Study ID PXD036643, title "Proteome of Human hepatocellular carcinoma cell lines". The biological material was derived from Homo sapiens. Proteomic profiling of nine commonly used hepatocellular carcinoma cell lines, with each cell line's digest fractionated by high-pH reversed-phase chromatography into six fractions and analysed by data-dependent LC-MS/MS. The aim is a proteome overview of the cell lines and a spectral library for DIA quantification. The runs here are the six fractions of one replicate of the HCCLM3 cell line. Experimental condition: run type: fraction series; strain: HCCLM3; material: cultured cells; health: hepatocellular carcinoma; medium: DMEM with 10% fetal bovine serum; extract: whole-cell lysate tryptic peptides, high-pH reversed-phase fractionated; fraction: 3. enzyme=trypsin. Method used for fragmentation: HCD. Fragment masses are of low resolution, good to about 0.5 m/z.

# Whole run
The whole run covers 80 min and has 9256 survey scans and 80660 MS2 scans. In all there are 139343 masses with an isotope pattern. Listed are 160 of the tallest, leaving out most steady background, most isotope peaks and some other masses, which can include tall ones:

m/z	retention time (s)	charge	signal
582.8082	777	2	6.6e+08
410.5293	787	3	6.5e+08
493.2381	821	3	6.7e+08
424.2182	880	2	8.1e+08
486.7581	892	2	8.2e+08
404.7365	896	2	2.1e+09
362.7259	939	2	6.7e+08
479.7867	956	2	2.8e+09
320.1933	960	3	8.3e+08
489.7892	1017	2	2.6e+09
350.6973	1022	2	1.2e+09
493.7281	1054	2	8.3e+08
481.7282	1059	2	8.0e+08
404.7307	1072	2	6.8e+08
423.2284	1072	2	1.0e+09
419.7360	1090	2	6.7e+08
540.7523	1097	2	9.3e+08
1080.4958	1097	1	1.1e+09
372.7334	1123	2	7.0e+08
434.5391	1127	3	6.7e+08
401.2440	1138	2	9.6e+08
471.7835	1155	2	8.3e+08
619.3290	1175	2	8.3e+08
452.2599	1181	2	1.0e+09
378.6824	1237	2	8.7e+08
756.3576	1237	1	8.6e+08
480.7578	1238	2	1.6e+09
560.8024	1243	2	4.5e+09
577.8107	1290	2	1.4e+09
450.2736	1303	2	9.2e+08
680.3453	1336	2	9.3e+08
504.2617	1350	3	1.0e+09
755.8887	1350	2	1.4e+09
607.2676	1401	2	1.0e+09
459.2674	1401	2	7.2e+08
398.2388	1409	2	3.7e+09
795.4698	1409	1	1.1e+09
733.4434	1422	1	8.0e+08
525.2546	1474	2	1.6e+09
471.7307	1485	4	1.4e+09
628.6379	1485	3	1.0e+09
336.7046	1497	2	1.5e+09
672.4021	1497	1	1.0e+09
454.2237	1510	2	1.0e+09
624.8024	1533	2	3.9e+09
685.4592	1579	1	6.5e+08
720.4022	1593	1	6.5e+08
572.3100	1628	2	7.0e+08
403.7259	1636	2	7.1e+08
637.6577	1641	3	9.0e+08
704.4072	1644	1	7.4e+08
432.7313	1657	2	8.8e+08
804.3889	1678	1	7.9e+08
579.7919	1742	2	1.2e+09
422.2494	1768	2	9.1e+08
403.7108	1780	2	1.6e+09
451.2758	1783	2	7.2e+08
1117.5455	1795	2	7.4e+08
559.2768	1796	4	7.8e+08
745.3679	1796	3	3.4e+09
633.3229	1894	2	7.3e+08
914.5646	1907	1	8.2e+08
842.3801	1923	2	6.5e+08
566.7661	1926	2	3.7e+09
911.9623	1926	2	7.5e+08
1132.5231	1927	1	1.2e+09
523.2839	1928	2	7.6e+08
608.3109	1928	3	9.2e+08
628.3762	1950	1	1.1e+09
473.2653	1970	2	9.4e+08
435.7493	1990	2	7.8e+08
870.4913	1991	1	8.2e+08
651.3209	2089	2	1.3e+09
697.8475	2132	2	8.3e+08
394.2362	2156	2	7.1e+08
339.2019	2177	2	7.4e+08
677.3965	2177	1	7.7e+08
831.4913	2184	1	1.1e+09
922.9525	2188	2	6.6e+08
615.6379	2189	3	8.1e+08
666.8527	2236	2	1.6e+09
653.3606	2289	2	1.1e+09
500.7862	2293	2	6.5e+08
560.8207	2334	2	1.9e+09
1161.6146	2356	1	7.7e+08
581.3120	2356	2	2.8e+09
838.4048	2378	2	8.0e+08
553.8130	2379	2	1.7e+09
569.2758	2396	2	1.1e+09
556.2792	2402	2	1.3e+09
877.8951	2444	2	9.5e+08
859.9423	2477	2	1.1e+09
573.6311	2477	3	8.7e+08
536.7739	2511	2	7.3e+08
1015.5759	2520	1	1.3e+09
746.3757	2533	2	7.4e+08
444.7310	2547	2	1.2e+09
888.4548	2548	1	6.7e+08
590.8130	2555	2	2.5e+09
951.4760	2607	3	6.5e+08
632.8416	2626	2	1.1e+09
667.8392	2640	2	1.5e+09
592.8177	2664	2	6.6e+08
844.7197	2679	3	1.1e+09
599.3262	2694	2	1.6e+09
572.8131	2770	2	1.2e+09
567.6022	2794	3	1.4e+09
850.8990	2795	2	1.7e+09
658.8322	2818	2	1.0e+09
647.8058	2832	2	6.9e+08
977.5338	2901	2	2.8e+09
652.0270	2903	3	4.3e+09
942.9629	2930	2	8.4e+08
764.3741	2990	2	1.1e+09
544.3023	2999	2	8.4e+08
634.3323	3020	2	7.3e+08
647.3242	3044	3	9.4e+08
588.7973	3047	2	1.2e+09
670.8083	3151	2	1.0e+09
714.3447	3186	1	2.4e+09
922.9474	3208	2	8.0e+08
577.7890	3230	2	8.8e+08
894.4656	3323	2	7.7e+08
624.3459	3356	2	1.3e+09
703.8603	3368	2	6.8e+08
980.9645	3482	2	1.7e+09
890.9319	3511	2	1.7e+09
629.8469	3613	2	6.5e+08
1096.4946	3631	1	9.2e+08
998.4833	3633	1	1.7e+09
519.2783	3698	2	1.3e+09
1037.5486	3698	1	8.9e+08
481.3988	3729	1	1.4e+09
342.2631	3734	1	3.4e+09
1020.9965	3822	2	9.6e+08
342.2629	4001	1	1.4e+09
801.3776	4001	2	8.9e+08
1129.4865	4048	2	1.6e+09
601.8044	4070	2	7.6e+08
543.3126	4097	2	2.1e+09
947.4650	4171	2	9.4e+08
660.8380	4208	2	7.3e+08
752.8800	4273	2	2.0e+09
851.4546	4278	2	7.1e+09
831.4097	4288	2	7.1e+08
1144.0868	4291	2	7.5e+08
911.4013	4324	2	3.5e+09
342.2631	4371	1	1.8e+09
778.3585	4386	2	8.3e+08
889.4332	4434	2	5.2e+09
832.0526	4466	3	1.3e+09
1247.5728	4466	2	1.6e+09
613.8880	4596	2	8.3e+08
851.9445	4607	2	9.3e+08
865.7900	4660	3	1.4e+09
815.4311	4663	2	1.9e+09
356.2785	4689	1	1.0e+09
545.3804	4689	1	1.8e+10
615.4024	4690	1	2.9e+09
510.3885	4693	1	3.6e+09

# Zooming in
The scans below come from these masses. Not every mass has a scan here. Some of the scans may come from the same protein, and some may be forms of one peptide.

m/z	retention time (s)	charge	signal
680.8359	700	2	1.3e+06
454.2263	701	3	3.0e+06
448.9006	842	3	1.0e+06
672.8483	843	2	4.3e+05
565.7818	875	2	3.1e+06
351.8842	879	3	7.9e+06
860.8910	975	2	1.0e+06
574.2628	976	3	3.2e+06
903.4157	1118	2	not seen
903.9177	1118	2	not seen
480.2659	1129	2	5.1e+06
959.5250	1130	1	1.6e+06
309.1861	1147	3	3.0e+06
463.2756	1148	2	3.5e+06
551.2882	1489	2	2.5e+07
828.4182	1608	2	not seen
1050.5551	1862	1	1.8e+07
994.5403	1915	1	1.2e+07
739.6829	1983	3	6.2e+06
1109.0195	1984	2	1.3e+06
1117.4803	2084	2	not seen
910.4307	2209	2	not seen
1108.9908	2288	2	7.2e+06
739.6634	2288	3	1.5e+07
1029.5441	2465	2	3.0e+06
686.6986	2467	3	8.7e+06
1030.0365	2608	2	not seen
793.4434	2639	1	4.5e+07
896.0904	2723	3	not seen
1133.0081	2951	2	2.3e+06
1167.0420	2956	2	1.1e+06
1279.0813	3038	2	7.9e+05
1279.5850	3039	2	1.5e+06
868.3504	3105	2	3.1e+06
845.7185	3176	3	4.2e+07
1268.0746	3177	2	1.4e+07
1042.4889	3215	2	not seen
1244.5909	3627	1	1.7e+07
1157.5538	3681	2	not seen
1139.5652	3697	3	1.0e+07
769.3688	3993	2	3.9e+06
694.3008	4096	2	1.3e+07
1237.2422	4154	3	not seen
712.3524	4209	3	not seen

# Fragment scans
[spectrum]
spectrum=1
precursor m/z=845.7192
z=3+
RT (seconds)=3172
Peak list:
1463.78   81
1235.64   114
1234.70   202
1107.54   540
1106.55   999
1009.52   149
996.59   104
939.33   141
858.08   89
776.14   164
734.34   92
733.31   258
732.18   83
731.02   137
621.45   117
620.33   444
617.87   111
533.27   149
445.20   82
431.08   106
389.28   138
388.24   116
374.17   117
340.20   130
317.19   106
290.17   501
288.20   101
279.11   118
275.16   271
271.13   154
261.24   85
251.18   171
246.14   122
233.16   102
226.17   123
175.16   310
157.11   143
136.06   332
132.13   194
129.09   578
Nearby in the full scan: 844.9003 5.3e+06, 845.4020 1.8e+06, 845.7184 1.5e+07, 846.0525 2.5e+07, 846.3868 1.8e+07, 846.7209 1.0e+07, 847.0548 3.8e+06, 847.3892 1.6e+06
Matched peaks: 175.16 [y1 +R]; 290.17 [y2 +D]; 533.27 [y5 +GAD]; 620.33 [y6 +S]; 733.31 [y7 +I]; 1009.52 [y9 +YL]; 1106.55 [y10 +P]; 1234.70 [y11 +K]; 617.87 [y11(2+)]; 1463.78 [y14 +GGD]; 776.14 [y15(2+) +S]; 939.33 [y17(2+) +YY]; 996.59 [y18(2+) +D]; 157.11 [b2 +GV]; 271.13 [b3 +N]; 431.08 [b4 +C(+57.02)]; 388.24 [y3-NH3]; 129.09 [a2]; 136.06 [imm. Y]; 621.45 [y6+i]; 734.34 [y7+i]; 1107.54 [y10+i]; 1235.64 [y11+i]
Candidate peptides: {"GVNC(+57.02)IDYYSGGDKPYLISGADDR": "99%"}

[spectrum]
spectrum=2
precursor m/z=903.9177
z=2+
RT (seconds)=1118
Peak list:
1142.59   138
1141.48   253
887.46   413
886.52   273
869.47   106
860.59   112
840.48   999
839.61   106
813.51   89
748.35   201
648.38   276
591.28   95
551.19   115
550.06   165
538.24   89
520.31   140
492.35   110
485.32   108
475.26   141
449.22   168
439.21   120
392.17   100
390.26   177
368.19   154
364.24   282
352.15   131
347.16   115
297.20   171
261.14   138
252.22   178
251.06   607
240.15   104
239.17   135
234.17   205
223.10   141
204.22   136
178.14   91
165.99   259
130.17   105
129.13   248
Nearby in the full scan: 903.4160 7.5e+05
Matched peaks: 204.22 [y2 +GK]; 364.24 [y3 +C(+57.02)]; 492.35 [y4 +Q]; 591.28 [y5 +V]; 251.06 [b2 +IH]; 352.15 [b3 +T]; 538.24 [b5 +GE]; 129.13 [y1-H2O]; 347.16 [y3-NH3]; 475.26 [y4-NH3]; 520.31 [b5-H2O]; 648.38 [b6-H2O]; 223.10 [a2]
Candidate peptides: {"IHTGEKPYEC(+57.02)VQC(+57.02)GK selected as M+1": "90%"}

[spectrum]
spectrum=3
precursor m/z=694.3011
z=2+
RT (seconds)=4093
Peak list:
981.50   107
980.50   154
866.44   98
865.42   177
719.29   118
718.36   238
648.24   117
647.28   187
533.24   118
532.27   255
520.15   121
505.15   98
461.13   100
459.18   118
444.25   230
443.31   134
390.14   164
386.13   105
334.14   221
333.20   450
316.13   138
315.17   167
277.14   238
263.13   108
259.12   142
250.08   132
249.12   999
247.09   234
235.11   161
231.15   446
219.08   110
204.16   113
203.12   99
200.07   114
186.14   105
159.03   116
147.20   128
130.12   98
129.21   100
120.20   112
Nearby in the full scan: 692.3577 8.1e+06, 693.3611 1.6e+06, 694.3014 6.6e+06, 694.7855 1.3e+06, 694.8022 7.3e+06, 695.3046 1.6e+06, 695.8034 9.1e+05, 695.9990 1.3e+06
Matched peaks: 147.20 [y1 +K]; 333.20 [y2 +W]; 461.13 [y3 +Q]; 532.27 [y4 +A]; 647.28 [y5 +D]; 718.36 [y6 +A]; 865.42 [y7 +F]; 980.50 [y8 +D]; 277.14 [b2 +EF]; 315.17 [y2-H2O]; 443.31 [y3-H2O]; 444.25 [y3-NH3]; 259.12 [b2-H2O]; 390.14 [b3-H2O]; 505.15 [b4-H2O]; 249.12 [a2]; 120.20 [imm. F]; 159.03 [imm. W]; 533.24 [y4+i]; 719.29 [y6+i]; 866.44 [y7+i]; 981.50 [y8+i]
Candidate peptides: {"EFMDFADAQWK": "99%"}

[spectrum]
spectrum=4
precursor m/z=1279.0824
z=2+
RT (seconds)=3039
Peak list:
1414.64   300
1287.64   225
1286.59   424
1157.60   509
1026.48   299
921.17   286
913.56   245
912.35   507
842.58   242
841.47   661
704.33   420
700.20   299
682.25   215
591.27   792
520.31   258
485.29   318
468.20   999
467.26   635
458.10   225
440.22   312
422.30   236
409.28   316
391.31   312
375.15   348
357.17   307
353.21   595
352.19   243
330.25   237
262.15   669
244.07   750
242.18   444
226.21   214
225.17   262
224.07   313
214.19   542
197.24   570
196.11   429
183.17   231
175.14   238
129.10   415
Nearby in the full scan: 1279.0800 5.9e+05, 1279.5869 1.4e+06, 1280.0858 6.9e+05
Matched peaks: 175.14 [y1 +R]; 262.15 [y2 +S]; 391.31 [y3 +E]; 520.31 [y4 +E]; 591.27 [y5 +A]; 704.33 [y6 +L]; 841.47 [y7 +H]; 912.35 [y8 +A]; 1026.48 [y9 +N]; 1157.60 [y10 +M]; 1286.59 [y11 +E]; 1414.64 [y12 +Q]; 921.17 [y16(2+)]; 242.18 [b2 +QI]; 485.29 [b4 +QD]; 224.07 [b2-H2O]; 352.19 [b3-H2O]; 353.21 [b3-NH3]; 467.26 [b4-H2O]; 468.20 [b4-NH3]; 700.20 [b6-NH3]; 214.19 [a2]; 842.58 [y7+i]; 1287.64 [y11+i]
Candidate peptides: {"QIQDMTPLSEQEMNAHLAEESR": "99%"}

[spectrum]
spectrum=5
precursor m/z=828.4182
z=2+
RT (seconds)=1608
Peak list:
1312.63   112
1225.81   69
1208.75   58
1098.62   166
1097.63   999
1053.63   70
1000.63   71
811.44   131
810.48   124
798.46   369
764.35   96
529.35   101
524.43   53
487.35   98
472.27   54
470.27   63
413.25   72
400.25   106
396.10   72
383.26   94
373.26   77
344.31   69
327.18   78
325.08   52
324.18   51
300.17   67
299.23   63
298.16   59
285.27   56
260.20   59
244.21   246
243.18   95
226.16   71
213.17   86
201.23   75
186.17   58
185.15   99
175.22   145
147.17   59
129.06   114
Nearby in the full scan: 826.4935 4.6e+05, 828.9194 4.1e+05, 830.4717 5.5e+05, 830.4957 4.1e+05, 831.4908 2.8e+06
Matched peaks: 175.22 [y1 +R]; 400.25 [y3 +PQ]; 487.35 [y4 +S]; 798.46 [y7 +PLT]; 1000.63 [y9 +TT]; 1097.63 [y10 +P]; 1225.81 [y11 +Q]; 1312.63 [y12 +S]; 243.18 [b3 +GGQ]; 344.31 [b4 +T]; 285.27 [y2-H2O]; 383.26 [y3-NH3]; 470.27 [y4-NH3]; 1208.75 [y11-NH3]; 226.16 [b3-NH3]; 327.18 [b4-NH3]; 413.25 [b5-H2O]; 1098.62 [y10+i]
Candidate peptides: {"GGQTSQPTTPLTSPQR": "99%"}

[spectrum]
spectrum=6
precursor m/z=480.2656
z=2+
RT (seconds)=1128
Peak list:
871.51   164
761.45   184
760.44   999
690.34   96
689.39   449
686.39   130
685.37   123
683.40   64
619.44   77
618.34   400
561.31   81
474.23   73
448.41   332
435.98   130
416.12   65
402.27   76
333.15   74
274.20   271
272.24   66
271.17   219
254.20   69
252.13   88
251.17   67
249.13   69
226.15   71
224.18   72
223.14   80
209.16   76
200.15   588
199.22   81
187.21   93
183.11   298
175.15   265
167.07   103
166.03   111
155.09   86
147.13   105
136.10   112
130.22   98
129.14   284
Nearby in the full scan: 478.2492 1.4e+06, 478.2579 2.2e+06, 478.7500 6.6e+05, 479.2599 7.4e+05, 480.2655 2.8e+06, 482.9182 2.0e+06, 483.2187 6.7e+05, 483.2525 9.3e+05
Matched peaks: 175.15 [y1 +R]; 474.23 [y4 +SVL]; 561.31 [y5 +S]; 618.34 [y6 +G]; 689.39 [y7 +A]; 760.44 [y8 +A]; 200.15 [b2 +AQ]; 271.17 [b3 +A]; 871.51 [y9-NH3]; 435.98 [y9-H2O(2+)]; 183.11 [b2-NH3]; 254.20 [b3-NH3]; 619.44 [y6+i]; 690.34 [y7+i]; 761.45 [y8+i]
Candidate peptides: {"AQAAGSSVLR": "85%"}

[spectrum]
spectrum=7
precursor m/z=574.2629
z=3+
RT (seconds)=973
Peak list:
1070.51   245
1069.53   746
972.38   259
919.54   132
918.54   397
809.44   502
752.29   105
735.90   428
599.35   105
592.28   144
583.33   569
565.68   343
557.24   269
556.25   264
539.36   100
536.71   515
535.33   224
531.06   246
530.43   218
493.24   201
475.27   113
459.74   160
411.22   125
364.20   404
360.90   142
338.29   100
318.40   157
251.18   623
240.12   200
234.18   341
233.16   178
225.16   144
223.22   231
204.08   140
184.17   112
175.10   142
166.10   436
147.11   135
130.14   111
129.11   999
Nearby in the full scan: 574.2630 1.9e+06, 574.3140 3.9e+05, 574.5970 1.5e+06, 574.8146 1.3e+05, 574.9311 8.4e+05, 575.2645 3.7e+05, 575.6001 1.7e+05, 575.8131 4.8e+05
Matched peaks: 147.11 [y1 +K]; 204.08 [y2 +G]; 364.20 [y3 +C(+57.02)]; 493.24 [y4 +E]; 592.28 [y5 +V]; 752.29 [y6 +C(+57.02)]; 809.44 [y7 +G]; 972.38 [y8 +Y]; 1069.53 [y9 +P]; 535.33 [y9(2+)]; 599.35 [y10(2+) +K]; 735.90 [y13(2+) +SGE]; 536.71 [y14(3+) +H]; 251.18 [b2 +IH]; 338.29 [b3 +S]; 565.68 [b10(2+)]; 129.11 [y1-H2O]; 475.27 [y4-H2O]; 233.16 [b2-H2O]; 556.25 [b10-H2O(2+)]; 223.22 [a2]; 1070.51 [y9+i]
Candidate peptides: {"IHSGEKPYGC(+57.02)VEC(+57.02)GK": "99%"}

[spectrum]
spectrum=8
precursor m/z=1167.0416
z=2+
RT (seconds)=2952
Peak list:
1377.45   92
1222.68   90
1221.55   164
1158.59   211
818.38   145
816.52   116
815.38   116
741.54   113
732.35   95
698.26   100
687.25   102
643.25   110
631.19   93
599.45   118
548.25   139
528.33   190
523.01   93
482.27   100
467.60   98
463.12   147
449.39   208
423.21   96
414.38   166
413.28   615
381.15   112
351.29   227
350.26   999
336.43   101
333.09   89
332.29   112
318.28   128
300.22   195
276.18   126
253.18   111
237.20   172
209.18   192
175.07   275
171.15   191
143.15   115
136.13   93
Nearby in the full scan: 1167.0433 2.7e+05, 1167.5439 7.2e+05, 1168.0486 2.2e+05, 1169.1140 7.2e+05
Matched peaks: 175.07 [y1 +R]; 276.18 [y2 +T]; 413.28 [y3 +H]; 528.33 [y4 +D]; 643.25 [y5 +D]; 741.54 [y12(2+)]; 171.15 [b2 +GL]; 300.22 [b3 +E]; 463.12 [b4 +Y]; 732.35 [y12-H2O(2+)]; 143.15 [a2]; 548.25 [a5]; 136.13 [imm. Y]; 414.38 [y3+i]
Candidate peptides: {"GLEYLYLSVHDEDRDDHTR": "99%"}

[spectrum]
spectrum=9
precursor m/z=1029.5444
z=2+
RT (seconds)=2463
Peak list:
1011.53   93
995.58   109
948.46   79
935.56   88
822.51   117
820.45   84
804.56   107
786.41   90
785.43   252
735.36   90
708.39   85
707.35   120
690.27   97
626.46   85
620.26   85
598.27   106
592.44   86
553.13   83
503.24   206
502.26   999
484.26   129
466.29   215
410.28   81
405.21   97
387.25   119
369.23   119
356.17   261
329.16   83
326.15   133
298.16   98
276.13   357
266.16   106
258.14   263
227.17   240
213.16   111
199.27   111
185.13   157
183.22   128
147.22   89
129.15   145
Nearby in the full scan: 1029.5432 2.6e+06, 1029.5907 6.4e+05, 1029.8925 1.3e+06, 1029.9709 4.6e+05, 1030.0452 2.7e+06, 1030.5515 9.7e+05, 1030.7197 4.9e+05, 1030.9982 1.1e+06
Matched peaks: 147.22 [y1 +K]; 276.13 [y2 +E]; 405.21 [y3 +E]; 502.26 [y4 +P]; 785.43 [y7 +PSV]; 995.58 [y9 +PL]; 213.16 [b2 +DP]; 326.15 [b3 +L]; 484.26 [b5 +SA]; 598.27 [b6 +N]; 735.36 [b7 +H]; 822.51 [b8 +S]; 935.56 [b9 +L]; 129.15 [y1-H2O]; 258.14 [y2-H2O]; 387.25 [y3-H2O]; 466.29 [b5-H2O]; 948.46 [b18-NH3(2+)]; 185.13 [a2]; 298.16 [a3]; 707.35 [a7]; 503.24 [y4+i]; 786.41 [y7+i]
Candidate peptides: {"DPLSANHSLKPLPSVPEEK": "99%"}

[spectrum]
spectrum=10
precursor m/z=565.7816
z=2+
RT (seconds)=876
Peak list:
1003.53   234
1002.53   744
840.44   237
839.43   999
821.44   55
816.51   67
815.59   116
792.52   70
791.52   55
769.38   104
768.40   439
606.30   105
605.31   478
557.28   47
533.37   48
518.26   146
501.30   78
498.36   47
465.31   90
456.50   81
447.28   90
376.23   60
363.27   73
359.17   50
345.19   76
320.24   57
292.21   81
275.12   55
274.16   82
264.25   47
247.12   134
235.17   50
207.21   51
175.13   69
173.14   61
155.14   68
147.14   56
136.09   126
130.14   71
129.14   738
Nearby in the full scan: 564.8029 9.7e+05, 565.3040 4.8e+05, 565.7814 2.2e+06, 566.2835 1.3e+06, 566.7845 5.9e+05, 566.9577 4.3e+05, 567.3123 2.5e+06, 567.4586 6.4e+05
Matched peaks: 175.13 [y1 +R]; 376.23 [y4 +SGG]; 447.28 [y5 +A]; 518.26 [y6 +A]; 605.31 [y7 +S]; 768.40 [y8 +Y]; 839.43 [y9 +A]; 1002.53 [y10 +Y]; 292.21 [b2 +KY]; 363.27 [b3 +A]; 359.17 [y4-NH3]; 501.30 [y6-NH3]; 821.44 [y9-H2O]; 274.16 [b2-H2O]; 345.19 [b3-H2O]; 264.25 [a2]; 498.36 [a4]; 136.09 [imm. Y]; 606.30 [y7+i]; 769.38 [y8+i]; 840.44 [y9+i]; 1003.53 [y10+i]
Candidate peptides: {"KYAYSAASGGR": "99%"}

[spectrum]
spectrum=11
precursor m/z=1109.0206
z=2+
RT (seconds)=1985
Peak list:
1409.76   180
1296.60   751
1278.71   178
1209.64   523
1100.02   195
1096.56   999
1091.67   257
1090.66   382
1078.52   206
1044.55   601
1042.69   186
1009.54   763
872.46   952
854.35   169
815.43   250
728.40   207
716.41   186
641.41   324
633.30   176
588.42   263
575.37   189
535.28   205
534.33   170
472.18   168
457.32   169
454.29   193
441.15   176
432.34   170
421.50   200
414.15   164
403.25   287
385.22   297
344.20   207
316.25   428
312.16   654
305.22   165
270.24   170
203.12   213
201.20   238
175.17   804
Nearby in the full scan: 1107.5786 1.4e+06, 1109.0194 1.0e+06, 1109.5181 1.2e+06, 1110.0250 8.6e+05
Matched peaks: 175.17 [y1 +R]; 312.16 [y2 +H]; 441.15 [y3 +E]; 641.41 [y5 +SL]; 728.40 [y6 +S]; 815.43 [y7 +S]; 872.46 [y8 +G]; 1009.54 [y9 +H]; 1096.56 [y10 +S]; 1209.64 [y11 +L]; 1296.60 [y12 +S]; 1409.76 [y13 +L]; 203.12 [b2 +SD]; 316.25 [b3 +L]; 403.25 [b4 +S]; 1078.52 [y10-H2O]; 1278.71 [y12-H2O]; 385.22 [b4-H2O]; 472.18 [b5-H2O]; 1100.02 [parent-H2O(2+)]
Candidate peptides: {"SDLSSSSGSLSLSHGSSSLEHR": "99%"}

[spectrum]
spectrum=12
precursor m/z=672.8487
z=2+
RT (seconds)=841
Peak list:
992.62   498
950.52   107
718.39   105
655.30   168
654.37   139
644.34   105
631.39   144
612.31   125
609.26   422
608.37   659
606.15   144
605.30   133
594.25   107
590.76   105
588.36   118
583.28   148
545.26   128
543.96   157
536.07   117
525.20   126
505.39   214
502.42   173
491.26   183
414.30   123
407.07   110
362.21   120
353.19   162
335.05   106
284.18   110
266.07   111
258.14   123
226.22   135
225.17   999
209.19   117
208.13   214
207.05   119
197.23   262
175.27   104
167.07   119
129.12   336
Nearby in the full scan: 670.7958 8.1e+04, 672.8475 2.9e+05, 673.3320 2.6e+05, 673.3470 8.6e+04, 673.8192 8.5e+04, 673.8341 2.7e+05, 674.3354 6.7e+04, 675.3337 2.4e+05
Matched peaks: 502.42 [y4]; 631.39 [y5 +E]; 992.62 [y8 +PTY]; 225.17 [b2 +SH]; 353.19 [b3 +K]; 536.07 [b9(2+)]; 129.12 [y1-H2O]; 258.14 [y2-NH3]; 207.05 [b2-H2O]; 197.23 [a2]
Candidate peptides: {"SHKPTYENLQK": "99%"}

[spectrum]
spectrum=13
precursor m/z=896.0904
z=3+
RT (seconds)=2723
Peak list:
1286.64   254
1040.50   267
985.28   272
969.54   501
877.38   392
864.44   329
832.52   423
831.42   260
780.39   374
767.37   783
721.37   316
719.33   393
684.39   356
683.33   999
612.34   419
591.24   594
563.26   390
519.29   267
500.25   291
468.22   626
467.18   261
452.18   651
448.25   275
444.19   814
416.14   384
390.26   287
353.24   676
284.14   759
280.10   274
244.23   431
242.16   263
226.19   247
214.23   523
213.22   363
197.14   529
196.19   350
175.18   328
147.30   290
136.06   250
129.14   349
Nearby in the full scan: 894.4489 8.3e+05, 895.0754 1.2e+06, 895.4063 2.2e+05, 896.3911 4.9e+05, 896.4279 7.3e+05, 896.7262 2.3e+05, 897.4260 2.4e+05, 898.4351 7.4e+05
Matched peaks: 147.30 [y1 +K]; 390.26 [y3 +SR]; 519.29 [y4 +E]; 719.33 [y6 +AE]; 832.52 [y7 +L]; 969.54 [y8 +H]; 1040.50 [y9 +A]; 985.28 [y17(2+)]; 242.16 [b2 +QI]; 129.14 [y1-H2O]; 353.24 [b3-NH3]; 467.18 [b4-H2O]; 214.23 [a2]
Candidate peptides: {"QIQDMTPLSEQEMNAHLAEESRK selected as M+1": "90%"}

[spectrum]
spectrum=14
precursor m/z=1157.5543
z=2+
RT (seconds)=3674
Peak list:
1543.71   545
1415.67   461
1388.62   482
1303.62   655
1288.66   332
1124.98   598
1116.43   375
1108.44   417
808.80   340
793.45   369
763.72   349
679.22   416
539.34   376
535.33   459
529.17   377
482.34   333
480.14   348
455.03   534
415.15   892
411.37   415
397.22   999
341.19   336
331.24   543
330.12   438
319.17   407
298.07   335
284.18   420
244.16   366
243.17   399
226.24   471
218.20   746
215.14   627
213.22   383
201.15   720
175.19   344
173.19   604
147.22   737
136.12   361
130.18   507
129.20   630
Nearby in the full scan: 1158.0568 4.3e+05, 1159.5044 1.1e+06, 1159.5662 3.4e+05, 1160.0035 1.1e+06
Matched peaks: 147.22 [y1 +K]; 218.20 [y2 +A]; 319.17 [y3 +T]; 535.33 [y5 +SE]; 1288.66 [y12]; 1543.71 [y15 +PGT]; 1108.44 [y21(2+)]; 215.14 [b2 +VD]; 415.15 [b4 +IS]; 129.20 [y1-H2O]; 397.22 [b4-H2O]; 136.12 [imm. Y]
Candidate peptides: {"VDISLENPGTSPALEAYSETAK with a sodium ion in place of a proton (+21.982 Da); the site is not settled": "40%"}

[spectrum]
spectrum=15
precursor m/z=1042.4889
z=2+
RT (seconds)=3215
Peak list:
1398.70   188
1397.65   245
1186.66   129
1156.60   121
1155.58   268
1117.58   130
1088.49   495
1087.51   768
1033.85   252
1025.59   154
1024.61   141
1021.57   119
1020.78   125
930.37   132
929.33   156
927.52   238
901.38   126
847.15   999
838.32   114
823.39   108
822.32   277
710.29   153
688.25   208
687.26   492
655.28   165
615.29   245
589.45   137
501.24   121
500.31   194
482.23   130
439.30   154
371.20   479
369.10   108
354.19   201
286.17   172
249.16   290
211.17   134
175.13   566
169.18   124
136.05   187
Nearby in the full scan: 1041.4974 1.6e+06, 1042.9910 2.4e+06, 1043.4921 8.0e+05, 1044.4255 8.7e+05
Matched peaks: 175.13 [y1 +R]; 371.20 [y3 +PV]; 500.31 [y4 +E]; 1155.58 [y10]; 1397.65 [y12 +LE]; 687.26 [b6]; 929.33 [b8 +LE]; 354.19 [y3-NH3]; 482.23 [y4-H2O]; 927.52 [y8-H2O]; 249.16 [a2]; 901.38 [a8]; 688.25 [b6+i]; 1156.60 [y10+i]; 1398.70 [y12+i]
Candidate peptides: {"YIDSADLEPITSQEEPVR + a sodium ion in place of a proton (+21.982 Da) (site open)": "40%"}

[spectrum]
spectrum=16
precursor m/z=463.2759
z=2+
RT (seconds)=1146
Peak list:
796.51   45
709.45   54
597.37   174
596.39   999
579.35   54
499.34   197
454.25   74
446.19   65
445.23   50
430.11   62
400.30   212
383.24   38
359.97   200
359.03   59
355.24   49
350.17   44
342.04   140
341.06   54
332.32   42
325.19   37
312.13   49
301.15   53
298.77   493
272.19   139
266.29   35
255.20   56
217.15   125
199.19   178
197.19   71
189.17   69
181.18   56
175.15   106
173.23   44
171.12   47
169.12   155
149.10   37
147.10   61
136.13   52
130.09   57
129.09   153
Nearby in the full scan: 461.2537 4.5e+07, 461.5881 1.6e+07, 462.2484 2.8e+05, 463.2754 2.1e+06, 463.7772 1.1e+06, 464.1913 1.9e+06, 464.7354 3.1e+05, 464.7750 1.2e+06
Matched peaks: 175.15 [y1 +R]; 272.19 [y2 +P]; 400.30 [y3 +K]; 499.34 [y4 +V]; 596.39 [y5 +P]; 298.77 [y5(2+)]; 709.45 [y6 +L]; 355.24 [y6(2+)]; 796.51 [y7 +S]; 217.15 [b2 +ES]; 255.20 [y2-NH3]; 383.24 [y3-NH3]; 579.35 [y5-NH3]; 199.19 [b2-H2O]; 312.13 [b3-H2O]; 189.17 [a2]; 454.25 [parent-H2O(2+)]; 597.37 [y5+i]
Candidate peptides: {"ESLPVKPR": "99%"}

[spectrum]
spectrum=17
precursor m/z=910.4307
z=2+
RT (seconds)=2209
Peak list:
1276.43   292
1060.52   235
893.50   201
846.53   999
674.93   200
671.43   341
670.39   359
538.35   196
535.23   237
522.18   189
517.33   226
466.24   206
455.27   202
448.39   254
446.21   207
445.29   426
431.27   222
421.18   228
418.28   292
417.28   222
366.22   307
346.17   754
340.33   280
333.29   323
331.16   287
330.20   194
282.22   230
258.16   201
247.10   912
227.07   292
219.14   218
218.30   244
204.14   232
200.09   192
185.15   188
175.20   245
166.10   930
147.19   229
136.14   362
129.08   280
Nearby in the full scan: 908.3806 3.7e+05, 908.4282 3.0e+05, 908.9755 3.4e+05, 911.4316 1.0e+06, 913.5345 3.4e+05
Matched peaks: 147.19 [y1 +K]; 535.23 [y5]; 1060.52 [y10]; 1276.43 [y12 +TD]; 247.10 [b2 +VM(+15.99)]; 346.17 [b3 +V]; 445.29 [b4 +V]; 129.08 [y1-H2O]; 517.33 [y5-H2O]; 417.28 [a4]
Candidate peptides: {"VM(+15.99)VVVTDGESHDGSMLK": "99%"}

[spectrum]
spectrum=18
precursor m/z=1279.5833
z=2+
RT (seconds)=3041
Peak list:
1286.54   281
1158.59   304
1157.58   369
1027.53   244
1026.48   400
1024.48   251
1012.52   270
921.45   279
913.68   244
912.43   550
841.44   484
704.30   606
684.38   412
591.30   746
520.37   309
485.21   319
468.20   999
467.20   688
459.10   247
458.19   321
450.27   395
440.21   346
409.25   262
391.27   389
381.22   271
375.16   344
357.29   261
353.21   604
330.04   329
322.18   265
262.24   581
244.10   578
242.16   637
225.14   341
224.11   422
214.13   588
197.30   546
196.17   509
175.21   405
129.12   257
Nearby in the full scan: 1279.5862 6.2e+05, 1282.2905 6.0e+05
Matched peaks: 175.21 [y1 +R]; 262.24 [y2 +S]; 391.27 [y3 +E]; 520.37 [y4 +E]; 591.30 [y5 +A]; 704.30 [y6 +L]; 841.44 [y7 +H]; 912.43 [y8 +A]; 1026.48 [y9 +N]; 1157.58 [y10 +M]; 1286.54 [y11 +E]; 242.16 [b2 +QI]; 485.21 [b4 +QD]; 224.11 [b2-H2O]; 353.21 [b3-NH3]; 467.20 [b4-H2O]; 468.20 [b4-NH3]; 214.13 [a2]; 1027.53 [y9+i]; 1158.59 [y10+i]
Candidate peptides: {"QIQDMTPLSEQEMNAHLAEESR selected as M+1": "98%"}

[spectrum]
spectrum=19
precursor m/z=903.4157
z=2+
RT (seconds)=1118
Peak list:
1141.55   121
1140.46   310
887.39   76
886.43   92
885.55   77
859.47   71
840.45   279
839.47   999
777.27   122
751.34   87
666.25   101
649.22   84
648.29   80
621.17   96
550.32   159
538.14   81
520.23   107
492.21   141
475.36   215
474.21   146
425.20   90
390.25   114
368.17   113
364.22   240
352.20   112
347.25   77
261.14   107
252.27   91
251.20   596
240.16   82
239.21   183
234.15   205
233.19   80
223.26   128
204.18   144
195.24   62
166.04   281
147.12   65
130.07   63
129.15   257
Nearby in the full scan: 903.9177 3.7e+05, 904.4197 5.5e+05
Matched peaks: 147.12 [y1 +K]; 204.18 [y2 +G]; 364.22 [y3 +C(+57.02)]; 492.21 [y4 +Q]; 751.34 [y6 +C(+57.02)V]; 1140.46 [y9 +PYE]; 251.20 [b2 +IH]; 352.20 [b3 +T]; 538.14 [b5 +GE]; 666.25 [b6 +K]; 129.15 [y1-H2O]; 347.25 [y3-NH3]; 474.21 [y4-H2O]; 233.19 [b2-H2O]; 234.15 [b2-NH3]; 520.23 [b5-H2O]; 648.29 [b6-H2O]; 223.26 [a2]; 1141.55 [y9+i]
Candidate peptides: {"IHTGEKPYEC(+57.02)VQC(+57.02)GK": "95%"}

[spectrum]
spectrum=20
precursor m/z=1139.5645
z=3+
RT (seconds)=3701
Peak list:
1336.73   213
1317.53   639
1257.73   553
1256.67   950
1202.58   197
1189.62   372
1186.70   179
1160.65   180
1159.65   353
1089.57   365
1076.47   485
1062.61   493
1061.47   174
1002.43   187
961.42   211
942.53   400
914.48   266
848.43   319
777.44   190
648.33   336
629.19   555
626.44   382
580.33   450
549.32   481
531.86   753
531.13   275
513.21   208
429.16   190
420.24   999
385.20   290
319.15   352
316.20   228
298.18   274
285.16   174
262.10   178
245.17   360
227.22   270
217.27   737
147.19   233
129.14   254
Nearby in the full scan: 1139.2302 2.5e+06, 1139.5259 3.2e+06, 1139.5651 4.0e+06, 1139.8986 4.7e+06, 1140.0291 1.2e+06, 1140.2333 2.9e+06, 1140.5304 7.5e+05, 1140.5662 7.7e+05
Matched peaks: nothing assigned
Candidate peptides: unassigned

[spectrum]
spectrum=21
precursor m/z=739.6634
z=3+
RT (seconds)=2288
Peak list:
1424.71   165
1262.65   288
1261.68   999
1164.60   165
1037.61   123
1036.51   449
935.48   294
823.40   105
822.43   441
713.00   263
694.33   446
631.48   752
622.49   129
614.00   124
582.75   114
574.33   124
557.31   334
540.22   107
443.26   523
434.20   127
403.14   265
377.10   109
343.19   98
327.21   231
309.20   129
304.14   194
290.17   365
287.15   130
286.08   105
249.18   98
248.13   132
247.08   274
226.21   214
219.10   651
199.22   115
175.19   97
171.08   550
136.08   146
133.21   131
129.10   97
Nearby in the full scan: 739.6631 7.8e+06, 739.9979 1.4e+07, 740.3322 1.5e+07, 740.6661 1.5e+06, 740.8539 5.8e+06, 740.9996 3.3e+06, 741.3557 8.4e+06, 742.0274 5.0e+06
Matched peaks: 175.19 [y1 +R]; 443.26 [y4 +PNG]; 557.31 [y5 +N]; 694.33 [y6 +H]; 822.43 [y7 +Q]; 935.48 [y8 +I]; 1036.51 [y9 +T]; 1164.60 [y10 +Q]; 1261.68 [y11 +P]; 631.48 [y11(2+)]; 1424.71 [y12 +Y]; 713.00 [y12(2+)]; 247.08 [b2 +DM]; 304.14 [b3 +G]; 540.22 [y5-NH3]; 622.49 [y11-H2O(2+)]; 286.08 [b3-H2O]; 219.10 [a2]; 136.08 [imm. Y]; 823.40 [y7+i]; 1037.61 [y9+i]; 1262.65 [y11+i]
Candidate peptides: {"DMGSC(+57.02)EIYPQTIQHNPNGR": "99%"}

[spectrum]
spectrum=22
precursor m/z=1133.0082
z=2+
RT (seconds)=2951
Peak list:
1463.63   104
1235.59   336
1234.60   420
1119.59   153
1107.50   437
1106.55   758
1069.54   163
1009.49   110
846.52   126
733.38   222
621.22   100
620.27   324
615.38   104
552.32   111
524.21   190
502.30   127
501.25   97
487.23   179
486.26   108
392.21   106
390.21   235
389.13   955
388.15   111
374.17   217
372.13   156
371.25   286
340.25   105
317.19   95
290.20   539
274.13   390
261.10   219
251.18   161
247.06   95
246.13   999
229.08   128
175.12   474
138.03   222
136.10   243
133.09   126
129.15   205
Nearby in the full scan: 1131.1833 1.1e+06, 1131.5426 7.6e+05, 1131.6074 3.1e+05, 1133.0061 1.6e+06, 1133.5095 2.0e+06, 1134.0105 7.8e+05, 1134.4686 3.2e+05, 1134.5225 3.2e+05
Against scan 1, the neutral mass is about 270.13 Da lighter. The peaks in common include that scan's y1, y2, y6, y7, y9, y10, y11 and y14.
Matched peaks: 175.12 [y1 +R]; 290.20 [y2 +D]; 620.27 [y6]; 733.38 [y7 +I]; 846.52 [y8 +L]; 1009.49 [y9 +Y]; 1106.55 [y10 +P]; 1234.60 [y11 +K]; 1463.63 [y14 +GGD]; 274.13 [b2 +C(+57.02)I]; 389.13 [b3 +D]; 552.32 [b4 +Y]; 388.15 [y3-NH3]; 371.25 [b3-H2O]; 133.09 [a1]; 246.13 [a2]; 524.21 [a4]; 136.10 [imm. Y]; 390.21 [b3+i]; 621.22 [y6+i]; 1107.50 [y10+i]; 1235.59 [y11+i]
Candidate peptides: {"C(+57.02)IDYYSGGDKPYLISGADDR": "99%"}

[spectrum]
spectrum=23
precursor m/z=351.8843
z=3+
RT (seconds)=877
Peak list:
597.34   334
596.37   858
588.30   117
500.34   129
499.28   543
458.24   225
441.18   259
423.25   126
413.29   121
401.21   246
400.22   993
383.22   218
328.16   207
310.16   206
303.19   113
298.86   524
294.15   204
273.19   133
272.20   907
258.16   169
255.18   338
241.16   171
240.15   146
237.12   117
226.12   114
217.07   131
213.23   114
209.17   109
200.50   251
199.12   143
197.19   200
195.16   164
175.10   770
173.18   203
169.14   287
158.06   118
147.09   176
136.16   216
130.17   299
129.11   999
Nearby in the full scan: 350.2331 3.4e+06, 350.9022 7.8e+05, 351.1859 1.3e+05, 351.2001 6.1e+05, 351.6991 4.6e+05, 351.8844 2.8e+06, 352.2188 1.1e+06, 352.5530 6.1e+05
Compared with scan 16, this peptide measures about 128.09 Da heavier. Recurring here: that scan's y1, y2, y3, y4, y5 and y5(2+).
Matched peaks: 175.10 [y1 +R]; 272.20 [y2 +P]; 400.22 [y3 +K]; 499.28 [y4 +V]; 596.37 [y5 +P]; 298.86 [y5(2+)]; 258.16 [b2 +KE]; 173.18 [b3(2+) +S]; 458.24 [b4 +L]; 158.06 [y1-NH3]; 240.15 [b2-H2O]; 328.16 [b3-NH3 or b6(2+)]; 401.21 [y3+i]; 500.34 [y4+i]; 597.34 [y5+i]
Candidate peptides: {"KESLPVKPR": "99%"}

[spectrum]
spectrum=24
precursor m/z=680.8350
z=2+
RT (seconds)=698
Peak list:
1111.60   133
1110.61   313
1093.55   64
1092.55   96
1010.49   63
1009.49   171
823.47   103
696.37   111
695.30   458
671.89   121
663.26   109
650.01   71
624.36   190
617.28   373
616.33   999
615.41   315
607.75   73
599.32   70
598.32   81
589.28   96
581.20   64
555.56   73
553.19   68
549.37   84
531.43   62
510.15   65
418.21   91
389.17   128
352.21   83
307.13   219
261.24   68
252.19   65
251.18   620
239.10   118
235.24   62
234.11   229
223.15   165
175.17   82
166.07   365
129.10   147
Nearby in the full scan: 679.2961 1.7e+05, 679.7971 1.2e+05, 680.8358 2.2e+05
Matched peaks: 307.13 [y2 +C(+57.02)K]; 598.32 [y4 +YQ]; 695.30 [y5 +P]; 823.47 [y6 +K]; 1009.49 [y8 +GE]; 1110.61 [y9 +T]; 624.36 [y10(2+) +H]; 251.18 [b2 +IH]; 352.21 [b3 +T]; 607.75 [b10(2+)]; 129.10 [y1-H2O]; 418.21 [y3-NH3]; 581.20 [y4-NH3]; 1092.55 [y9-H2O]; 615.41 [y10-H2O(2+)]; 234.11 [b2-NH3]; 223.15 [a2]; 671.89 [parent-H2O(2+)]; 696.37 [y5+i]; 1010.49 [y8+i]; 1111.60 [y9+i]
Candidate peptides: {"IHTGEKPYQC(+57.02)K": "85%", "LHTGEKPYQC(+57.02)K": "10%"}
The sequence fits with Ile and with Leu.

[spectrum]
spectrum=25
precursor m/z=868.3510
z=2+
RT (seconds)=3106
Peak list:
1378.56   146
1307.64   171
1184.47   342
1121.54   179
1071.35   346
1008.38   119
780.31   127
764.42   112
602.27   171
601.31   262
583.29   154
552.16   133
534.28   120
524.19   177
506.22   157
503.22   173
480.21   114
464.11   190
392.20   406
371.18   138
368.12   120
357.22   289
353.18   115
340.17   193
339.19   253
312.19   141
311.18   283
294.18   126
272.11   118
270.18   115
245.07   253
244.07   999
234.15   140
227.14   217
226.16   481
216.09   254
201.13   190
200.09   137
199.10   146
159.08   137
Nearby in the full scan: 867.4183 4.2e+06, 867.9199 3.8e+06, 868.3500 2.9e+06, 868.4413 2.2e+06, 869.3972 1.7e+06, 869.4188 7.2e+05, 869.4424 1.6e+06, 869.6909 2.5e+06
Matched peaks: 392.20 [y3 +GC(+57.02)R]; 780.31 [y6 +WSD]; 1071.35 [y8 +C(+57.02)M]; 1184.47 [y9 +L]; 1378.56 [y11 +GH]; 245.07 [b2 +ED]; 552.16 [b5 +LGH]; 534.28 [b5-H2O]; 524.19 [a5]; 159.08 [imm. W]
Candidate peptides: {"EDLGHLC(+57.02)MWSDGC(+57.02)R": "90%"}

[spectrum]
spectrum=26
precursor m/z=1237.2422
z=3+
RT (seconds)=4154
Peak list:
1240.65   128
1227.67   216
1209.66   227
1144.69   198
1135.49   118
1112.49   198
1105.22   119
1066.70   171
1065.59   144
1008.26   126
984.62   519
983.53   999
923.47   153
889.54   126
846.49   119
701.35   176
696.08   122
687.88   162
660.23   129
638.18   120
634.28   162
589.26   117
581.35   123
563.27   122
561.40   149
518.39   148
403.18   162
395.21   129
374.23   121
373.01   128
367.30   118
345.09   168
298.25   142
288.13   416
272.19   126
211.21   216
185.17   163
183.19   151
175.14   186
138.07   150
Matched peaks: 288.13 [y2 +IR]; 403.18 [y3 +D]; 518.39 [y4 +D]; 395.21 [y7(2+) +AAE]; 983.53 [y9 +PP]; 1112.49 [y10 +E]; 1240.65 [y11 +K]; 1008.26 [y19(2+)]; 1065.59 [y20(2+) +N(+0.98)]; 1144.69 [y22(2+) +GT]; 701.35 [y6-NH3]; 638.18 [b7-H2O]; 175.14 [y1 or b2]; 984.62 [y9+i]
Candidate peptides: {"SSSPSPLPTLGPLWGTN(+0.98)GDGDETAEKEPPAAEDDIR selected as M+2": "90%"}

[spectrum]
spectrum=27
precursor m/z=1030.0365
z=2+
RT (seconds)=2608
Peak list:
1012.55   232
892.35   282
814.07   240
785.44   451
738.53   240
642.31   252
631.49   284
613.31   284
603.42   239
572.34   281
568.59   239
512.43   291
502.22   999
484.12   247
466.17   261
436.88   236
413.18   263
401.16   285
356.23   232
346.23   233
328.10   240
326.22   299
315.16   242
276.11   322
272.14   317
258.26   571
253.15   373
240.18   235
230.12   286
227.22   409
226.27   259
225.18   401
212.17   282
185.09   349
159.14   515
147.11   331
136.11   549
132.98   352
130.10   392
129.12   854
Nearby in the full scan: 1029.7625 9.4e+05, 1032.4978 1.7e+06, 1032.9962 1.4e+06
Compared with scan 9, this peptide measures about 0.98 Da heavier. Shared peaks include scan 9's b3, b5, y1, y2, y4 and y7.
Matched peaks: 147.11 [y1 +K]; 276.11 [y2 +E]; 502.22 [y4 +PE]; 785.44 [y7 +PSV]; 326.22 [b3 +DPL]; 413.18 [b4 +S]; 484.12 [b5 +A]; 129.12 [y1-H2O]; 466.17 [b5-H2O]; 185.09 [a2]
Candidate peptides: {"DPLSAN(+0.98)HSLKPLPSVPEEK": "80%"}

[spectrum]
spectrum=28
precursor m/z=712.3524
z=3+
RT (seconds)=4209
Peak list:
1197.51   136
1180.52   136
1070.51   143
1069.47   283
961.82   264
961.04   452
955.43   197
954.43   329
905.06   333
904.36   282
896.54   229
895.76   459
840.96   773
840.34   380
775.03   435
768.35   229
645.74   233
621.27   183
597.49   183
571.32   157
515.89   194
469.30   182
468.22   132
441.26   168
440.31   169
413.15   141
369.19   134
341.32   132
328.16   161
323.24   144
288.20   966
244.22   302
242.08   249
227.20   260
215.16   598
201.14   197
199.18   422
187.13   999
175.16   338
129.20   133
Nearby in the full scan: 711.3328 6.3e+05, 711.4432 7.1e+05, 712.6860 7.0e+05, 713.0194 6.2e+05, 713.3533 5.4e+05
Matched peaks: 175.16 [y1 +R]; 288.20 [y2 +I]; 515.89 [y8(2+)]; 645.74 [y10(2+) +ME]; 775.03 [y12(2+) +EE]; 840.34 [y13(2+) +M]; 904.36 [y14(2+) +Q]; 961.04 [y15(2+) +L]; 215.16 [b2 +TL]; 328.16 [b3 +L]; 571.32 [y9-H2O(2+)]; 187.13 [a2]
Candidate peptides: {"TLLQMEEMESQIREEIR": "99%"}

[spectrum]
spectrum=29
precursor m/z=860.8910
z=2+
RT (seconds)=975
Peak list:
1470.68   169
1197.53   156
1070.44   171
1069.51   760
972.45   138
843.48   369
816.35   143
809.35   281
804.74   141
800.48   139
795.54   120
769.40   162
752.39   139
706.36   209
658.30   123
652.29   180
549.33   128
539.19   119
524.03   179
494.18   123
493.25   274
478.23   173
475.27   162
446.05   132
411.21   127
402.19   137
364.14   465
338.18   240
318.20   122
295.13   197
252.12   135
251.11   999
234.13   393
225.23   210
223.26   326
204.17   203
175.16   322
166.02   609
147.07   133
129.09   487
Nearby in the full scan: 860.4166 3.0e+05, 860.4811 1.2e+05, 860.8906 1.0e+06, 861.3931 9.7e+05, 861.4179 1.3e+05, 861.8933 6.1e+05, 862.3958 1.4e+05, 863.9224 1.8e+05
Same neutral mass as scan 7, at another charge and at about the same time. The peaks in common include that scan's y1, y2, y3, y4, y6, y7, y8 and y9.
Matched peaks: 147.07 [y1 +K]; 204.17 [y2 +G]; 364.14 [y3 +C(+57.02)]; 493.25 [y4 +E]; 752.39 [y6 +C(+57.02)V]; 809.35 [y7 +G]; 972.45 [y8 +Y]; 1069.51 [y9 +P]; 1197.53 [y10 +K]; 1470.68 [y13 +SGE]; 251.11 [b2 +IH]; 338.18 [b3 +S]; 652.29 [b6 +GEK]; 129.09 [y1-H2O]; 475.27 [y4-H2O]; 795.54 [y14-H2O(2+)]; 223.26 [a2]; 494.18 [y4+i]; 1070.44 [y9+i]
Candidate peptides: {"IHSGEKPYGC(+57.02)VEC(+57.02)GK": "99%"}

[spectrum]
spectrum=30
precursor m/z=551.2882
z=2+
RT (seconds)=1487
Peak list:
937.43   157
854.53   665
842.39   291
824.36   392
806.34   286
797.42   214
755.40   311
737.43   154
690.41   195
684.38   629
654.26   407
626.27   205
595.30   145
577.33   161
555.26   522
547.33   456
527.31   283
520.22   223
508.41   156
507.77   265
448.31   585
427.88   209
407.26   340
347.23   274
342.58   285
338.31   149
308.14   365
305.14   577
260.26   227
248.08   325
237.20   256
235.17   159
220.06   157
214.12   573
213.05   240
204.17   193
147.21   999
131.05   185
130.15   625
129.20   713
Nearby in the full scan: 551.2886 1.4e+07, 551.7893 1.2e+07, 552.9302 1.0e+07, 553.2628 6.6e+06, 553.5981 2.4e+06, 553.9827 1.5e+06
Matched peaks: 147.21 [y1 +K]; 260.26 [y2 +I]; 347.23 [y3 +S]; 448.31 [y4 +T]; 547.33 [y5 +V]; 684.38 [y6 +H]; 797.42 [y7 +L]; 854.53 [y8 +G]; 427.88 [y8(2+)]; 507.77 [y9(2+) +C(+57.02)]; 248.08 [b2 +SC(+57.02)]; 305.14 [b3 +G]; 555.26 [b5 +LH]; 654.26 [b6 +V]; 755.40 [b7 +T]; 842.39 [b8 +S]; 129.20 [y1-H2O]; 737.43 [b7-H2O]; 824.36 [b8-H2O]; 937.43 [b9-H2O]; 220.06 [a2]
Candidate peptides: {"SC(+57.02)GLHVTSIK": "99%"}

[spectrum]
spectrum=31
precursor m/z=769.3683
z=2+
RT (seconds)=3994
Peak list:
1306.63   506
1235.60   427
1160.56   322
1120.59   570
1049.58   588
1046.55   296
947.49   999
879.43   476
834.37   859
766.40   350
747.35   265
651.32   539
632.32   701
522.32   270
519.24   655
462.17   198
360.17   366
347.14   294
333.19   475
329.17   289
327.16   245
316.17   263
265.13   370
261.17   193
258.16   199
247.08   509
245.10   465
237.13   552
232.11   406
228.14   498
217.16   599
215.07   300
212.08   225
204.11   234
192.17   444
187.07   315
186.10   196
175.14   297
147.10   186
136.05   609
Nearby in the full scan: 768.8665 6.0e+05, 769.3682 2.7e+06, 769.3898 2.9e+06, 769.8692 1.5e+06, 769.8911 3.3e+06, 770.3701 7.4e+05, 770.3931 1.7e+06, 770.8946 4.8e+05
Matched peaks: 175.14 [y1 +R]; 522.32 [y4 +SFL]; 651.32 [y5 +E]; 766.40 [y6 +D]; 879.43 [y7 +L]; 1049.58 [y9 +GL]; 1120.59 [y10 +A]; 1235.60 [y11 +D]; 1306.63 [y12 +A]; 232.11 [b2 +AC(+57.02)]; 204.11 [a2]
Candidate peptides: {"AC(+57.02)ADAGLLDESFLR": "99%"}

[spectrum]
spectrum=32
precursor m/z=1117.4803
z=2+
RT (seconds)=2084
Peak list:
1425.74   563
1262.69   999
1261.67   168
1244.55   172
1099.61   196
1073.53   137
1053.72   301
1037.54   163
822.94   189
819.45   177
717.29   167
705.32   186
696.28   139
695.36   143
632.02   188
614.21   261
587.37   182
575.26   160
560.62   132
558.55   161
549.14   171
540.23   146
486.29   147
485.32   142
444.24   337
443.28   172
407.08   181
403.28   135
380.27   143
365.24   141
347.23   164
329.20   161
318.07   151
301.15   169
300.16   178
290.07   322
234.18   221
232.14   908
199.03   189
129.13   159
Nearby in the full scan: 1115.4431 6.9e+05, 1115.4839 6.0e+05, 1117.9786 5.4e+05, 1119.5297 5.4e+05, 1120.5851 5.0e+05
Matched peaks: 232.14 [y2 +GR]; 347.23 [y3 +N(+0.98)]; 444.24 [y4 +P]; 695.36 [y6 +HN]; 1037.54 [y9 +TIQ]; 1262.69 [y11 +PQ]; 632.02 [y11(2+)]; 1425.74 [y12 +Y]; 407.08 [b4]; 329.20 [y3-H2O]; 540.23 [y5-H2O]; 1244.55 [y11-H2O]; 549.14 [b5-H2O]
Candidate peptides: {"DM(+15.99)GSC(+57.02)EIYPQTIQHNPN(+0.98)GR": "98%"}

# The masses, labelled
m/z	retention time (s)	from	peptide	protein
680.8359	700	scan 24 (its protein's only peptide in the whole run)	IHTGEKPYQC(+57.02)K	ZNF23 (or a close relative) (rests on one peptide)
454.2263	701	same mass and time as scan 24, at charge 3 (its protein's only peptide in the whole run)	IHTGEKPYQC(+57.02)K	ZNF23 (or a close relative) (rests on one peptide)
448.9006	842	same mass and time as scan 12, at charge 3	SHKPTYENLQK	OARD1
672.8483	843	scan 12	SHKPTYENLQK	OARD1
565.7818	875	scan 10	KYAYSAASGGR	ITGA2
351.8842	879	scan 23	KESLPVKPR	SH2D4A
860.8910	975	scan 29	IHSGEKPYGC(+57.02)VEC(+57.02)GK	ZNF24
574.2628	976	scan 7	IHSGEKPYGC(+57.02)VEC(+57.02)GK	ZNF24
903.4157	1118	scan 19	IHTGEKPYEC(+57.02)VQC(+57.02)GK	ZNF24
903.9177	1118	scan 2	IHTGEKPYEC(+57.02)VQC(+57.02)GK selected as M+1	ZNF24
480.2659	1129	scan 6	AQAAGSSVLR	-
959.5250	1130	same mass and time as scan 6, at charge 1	AQAAGSSVLR	-
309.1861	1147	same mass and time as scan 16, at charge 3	ESLPVKPR	SH2D4A
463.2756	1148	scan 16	ESLPVKPR	SH2D4A
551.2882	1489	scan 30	SC(+57.02)GLHVTSIK	CTPS1
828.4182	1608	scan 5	GGQTSQPTTPLTSPQR	UBE4B
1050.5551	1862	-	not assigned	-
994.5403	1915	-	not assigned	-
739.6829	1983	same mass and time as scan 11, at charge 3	SDLSSSSGSLSLSHGSSSLEHR	ARHGEF10
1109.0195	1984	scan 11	SDLSSSSGSLSLSHGSSSLEHR	ARHGEF10
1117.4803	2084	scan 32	DM(+15.99)GSC(+57.02)EIYPQTIQHNPN(+0.98)GR	COPB2
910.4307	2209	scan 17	VM(+15.99)VVVTDGESHDGSMLK	ITGA2
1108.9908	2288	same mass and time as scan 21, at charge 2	DMGSC(+57.02)EIYPQTIQHNPNGR	COPB2
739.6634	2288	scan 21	DMGSC(+57.02)EIYPQTIQHNPNGR	COPB2
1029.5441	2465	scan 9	DPLSANHSLKPLPSVPEEK	PAK2
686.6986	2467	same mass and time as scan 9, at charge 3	DPLSANHSLKPLPSVPEEK	PAK2
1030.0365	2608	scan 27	DPLSAN(+0.98)HSLKPLPSVPEEK (uncertain)	PAK2, if the peptide is right
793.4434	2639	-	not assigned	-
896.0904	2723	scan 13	QIQDMTPLSEQEMNAHLAEESRK selected as M+1	PLXND1
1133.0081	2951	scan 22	C(+57.02)IDYYSGGDKPYLISGADDR	COPB2
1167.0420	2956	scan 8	GLEYLYLSVHDEDRDDHTR	DYNC1LI2
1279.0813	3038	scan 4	QIQDMTPLSEQEMNAHLAEESR	PLXND1
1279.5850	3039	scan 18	QIQDMTPLSEQEMNAHLAEESR selected as M+1	PLXND1
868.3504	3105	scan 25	EDLGHLC(+57.02)MWSDGC(+57.02)R	PLXND1
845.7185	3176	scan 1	GVNC(+57.02)IDYYSGGDKPYLISGADDR	COPB2
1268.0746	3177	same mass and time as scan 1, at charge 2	GVNC(+57.02)IDYYSGGDKPYLISGADDR	COPB2
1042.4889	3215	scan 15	YIDSADLEPITSQEEPVR + a sodium ion in place of a proton (+21.982 Da) (site open) (only a guess)	CTPS1, if the peptide is right
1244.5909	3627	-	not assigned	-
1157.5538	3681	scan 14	VDISLENPGTSPALEAYSETAK + a sodium ion in place of a proton (+21.982 Da) (site open) (only a guess)	ITGA2, if the peptide is right
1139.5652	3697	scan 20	not assigned	-
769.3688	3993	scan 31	AC(+57.02)ADAGLLDESFLR	UBE4B
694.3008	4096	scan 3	EFMDFADAQWK	UGT1A8
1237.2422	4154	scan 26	SSSPSPLPTLGPLWGTN(+0.98)GDGDETAEKEPPAAEDDIR selected as M+2	GIGYF1
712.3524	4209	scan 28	TLLQMEEMESQIREEIR	PLXND1

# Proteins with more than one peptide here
- Scans 1, 21, 22 and 32: 3 peptides of Coatomer subunit beta' (COPB2, P35606). These scans cover residues 187-209 and 347-365 of its 906 residues.
- Scans 2, 7, 19 and 29: 2 peptides of Zinc finger protein 24 (ZNF24, P17028). These scans cover residues 272-286 and 328-342 of its 368 residues.
- Scans 4, 13, 18, 25 and 28: 4 peptides of Plexin-D1 (PLXND1, Q9Y4D7). These scans cover residues 863-876, 1307-1323 and 1841-1863 of its 1925 residues.
- Scans 5 and 31: 2 peptides of Ubiquitin conjugation factor E4 B (UBE4B, O95155). These scans cover residues 19-34 and 828-841 of its 1302 residues.
- Scans 10 and 17: 2 peptides of Integrin alpha-2 (ITGA2, P17301). These scans cover residues 261-271 and 277-293 of its 1181 residues. Scan 14 may belong here too.
- Scans 16 and 23: 2 peptides of SH2 domain-containing protein 4A (SH2D4A, Q9H788). These scans cover residues 49-57 of its 454 residues.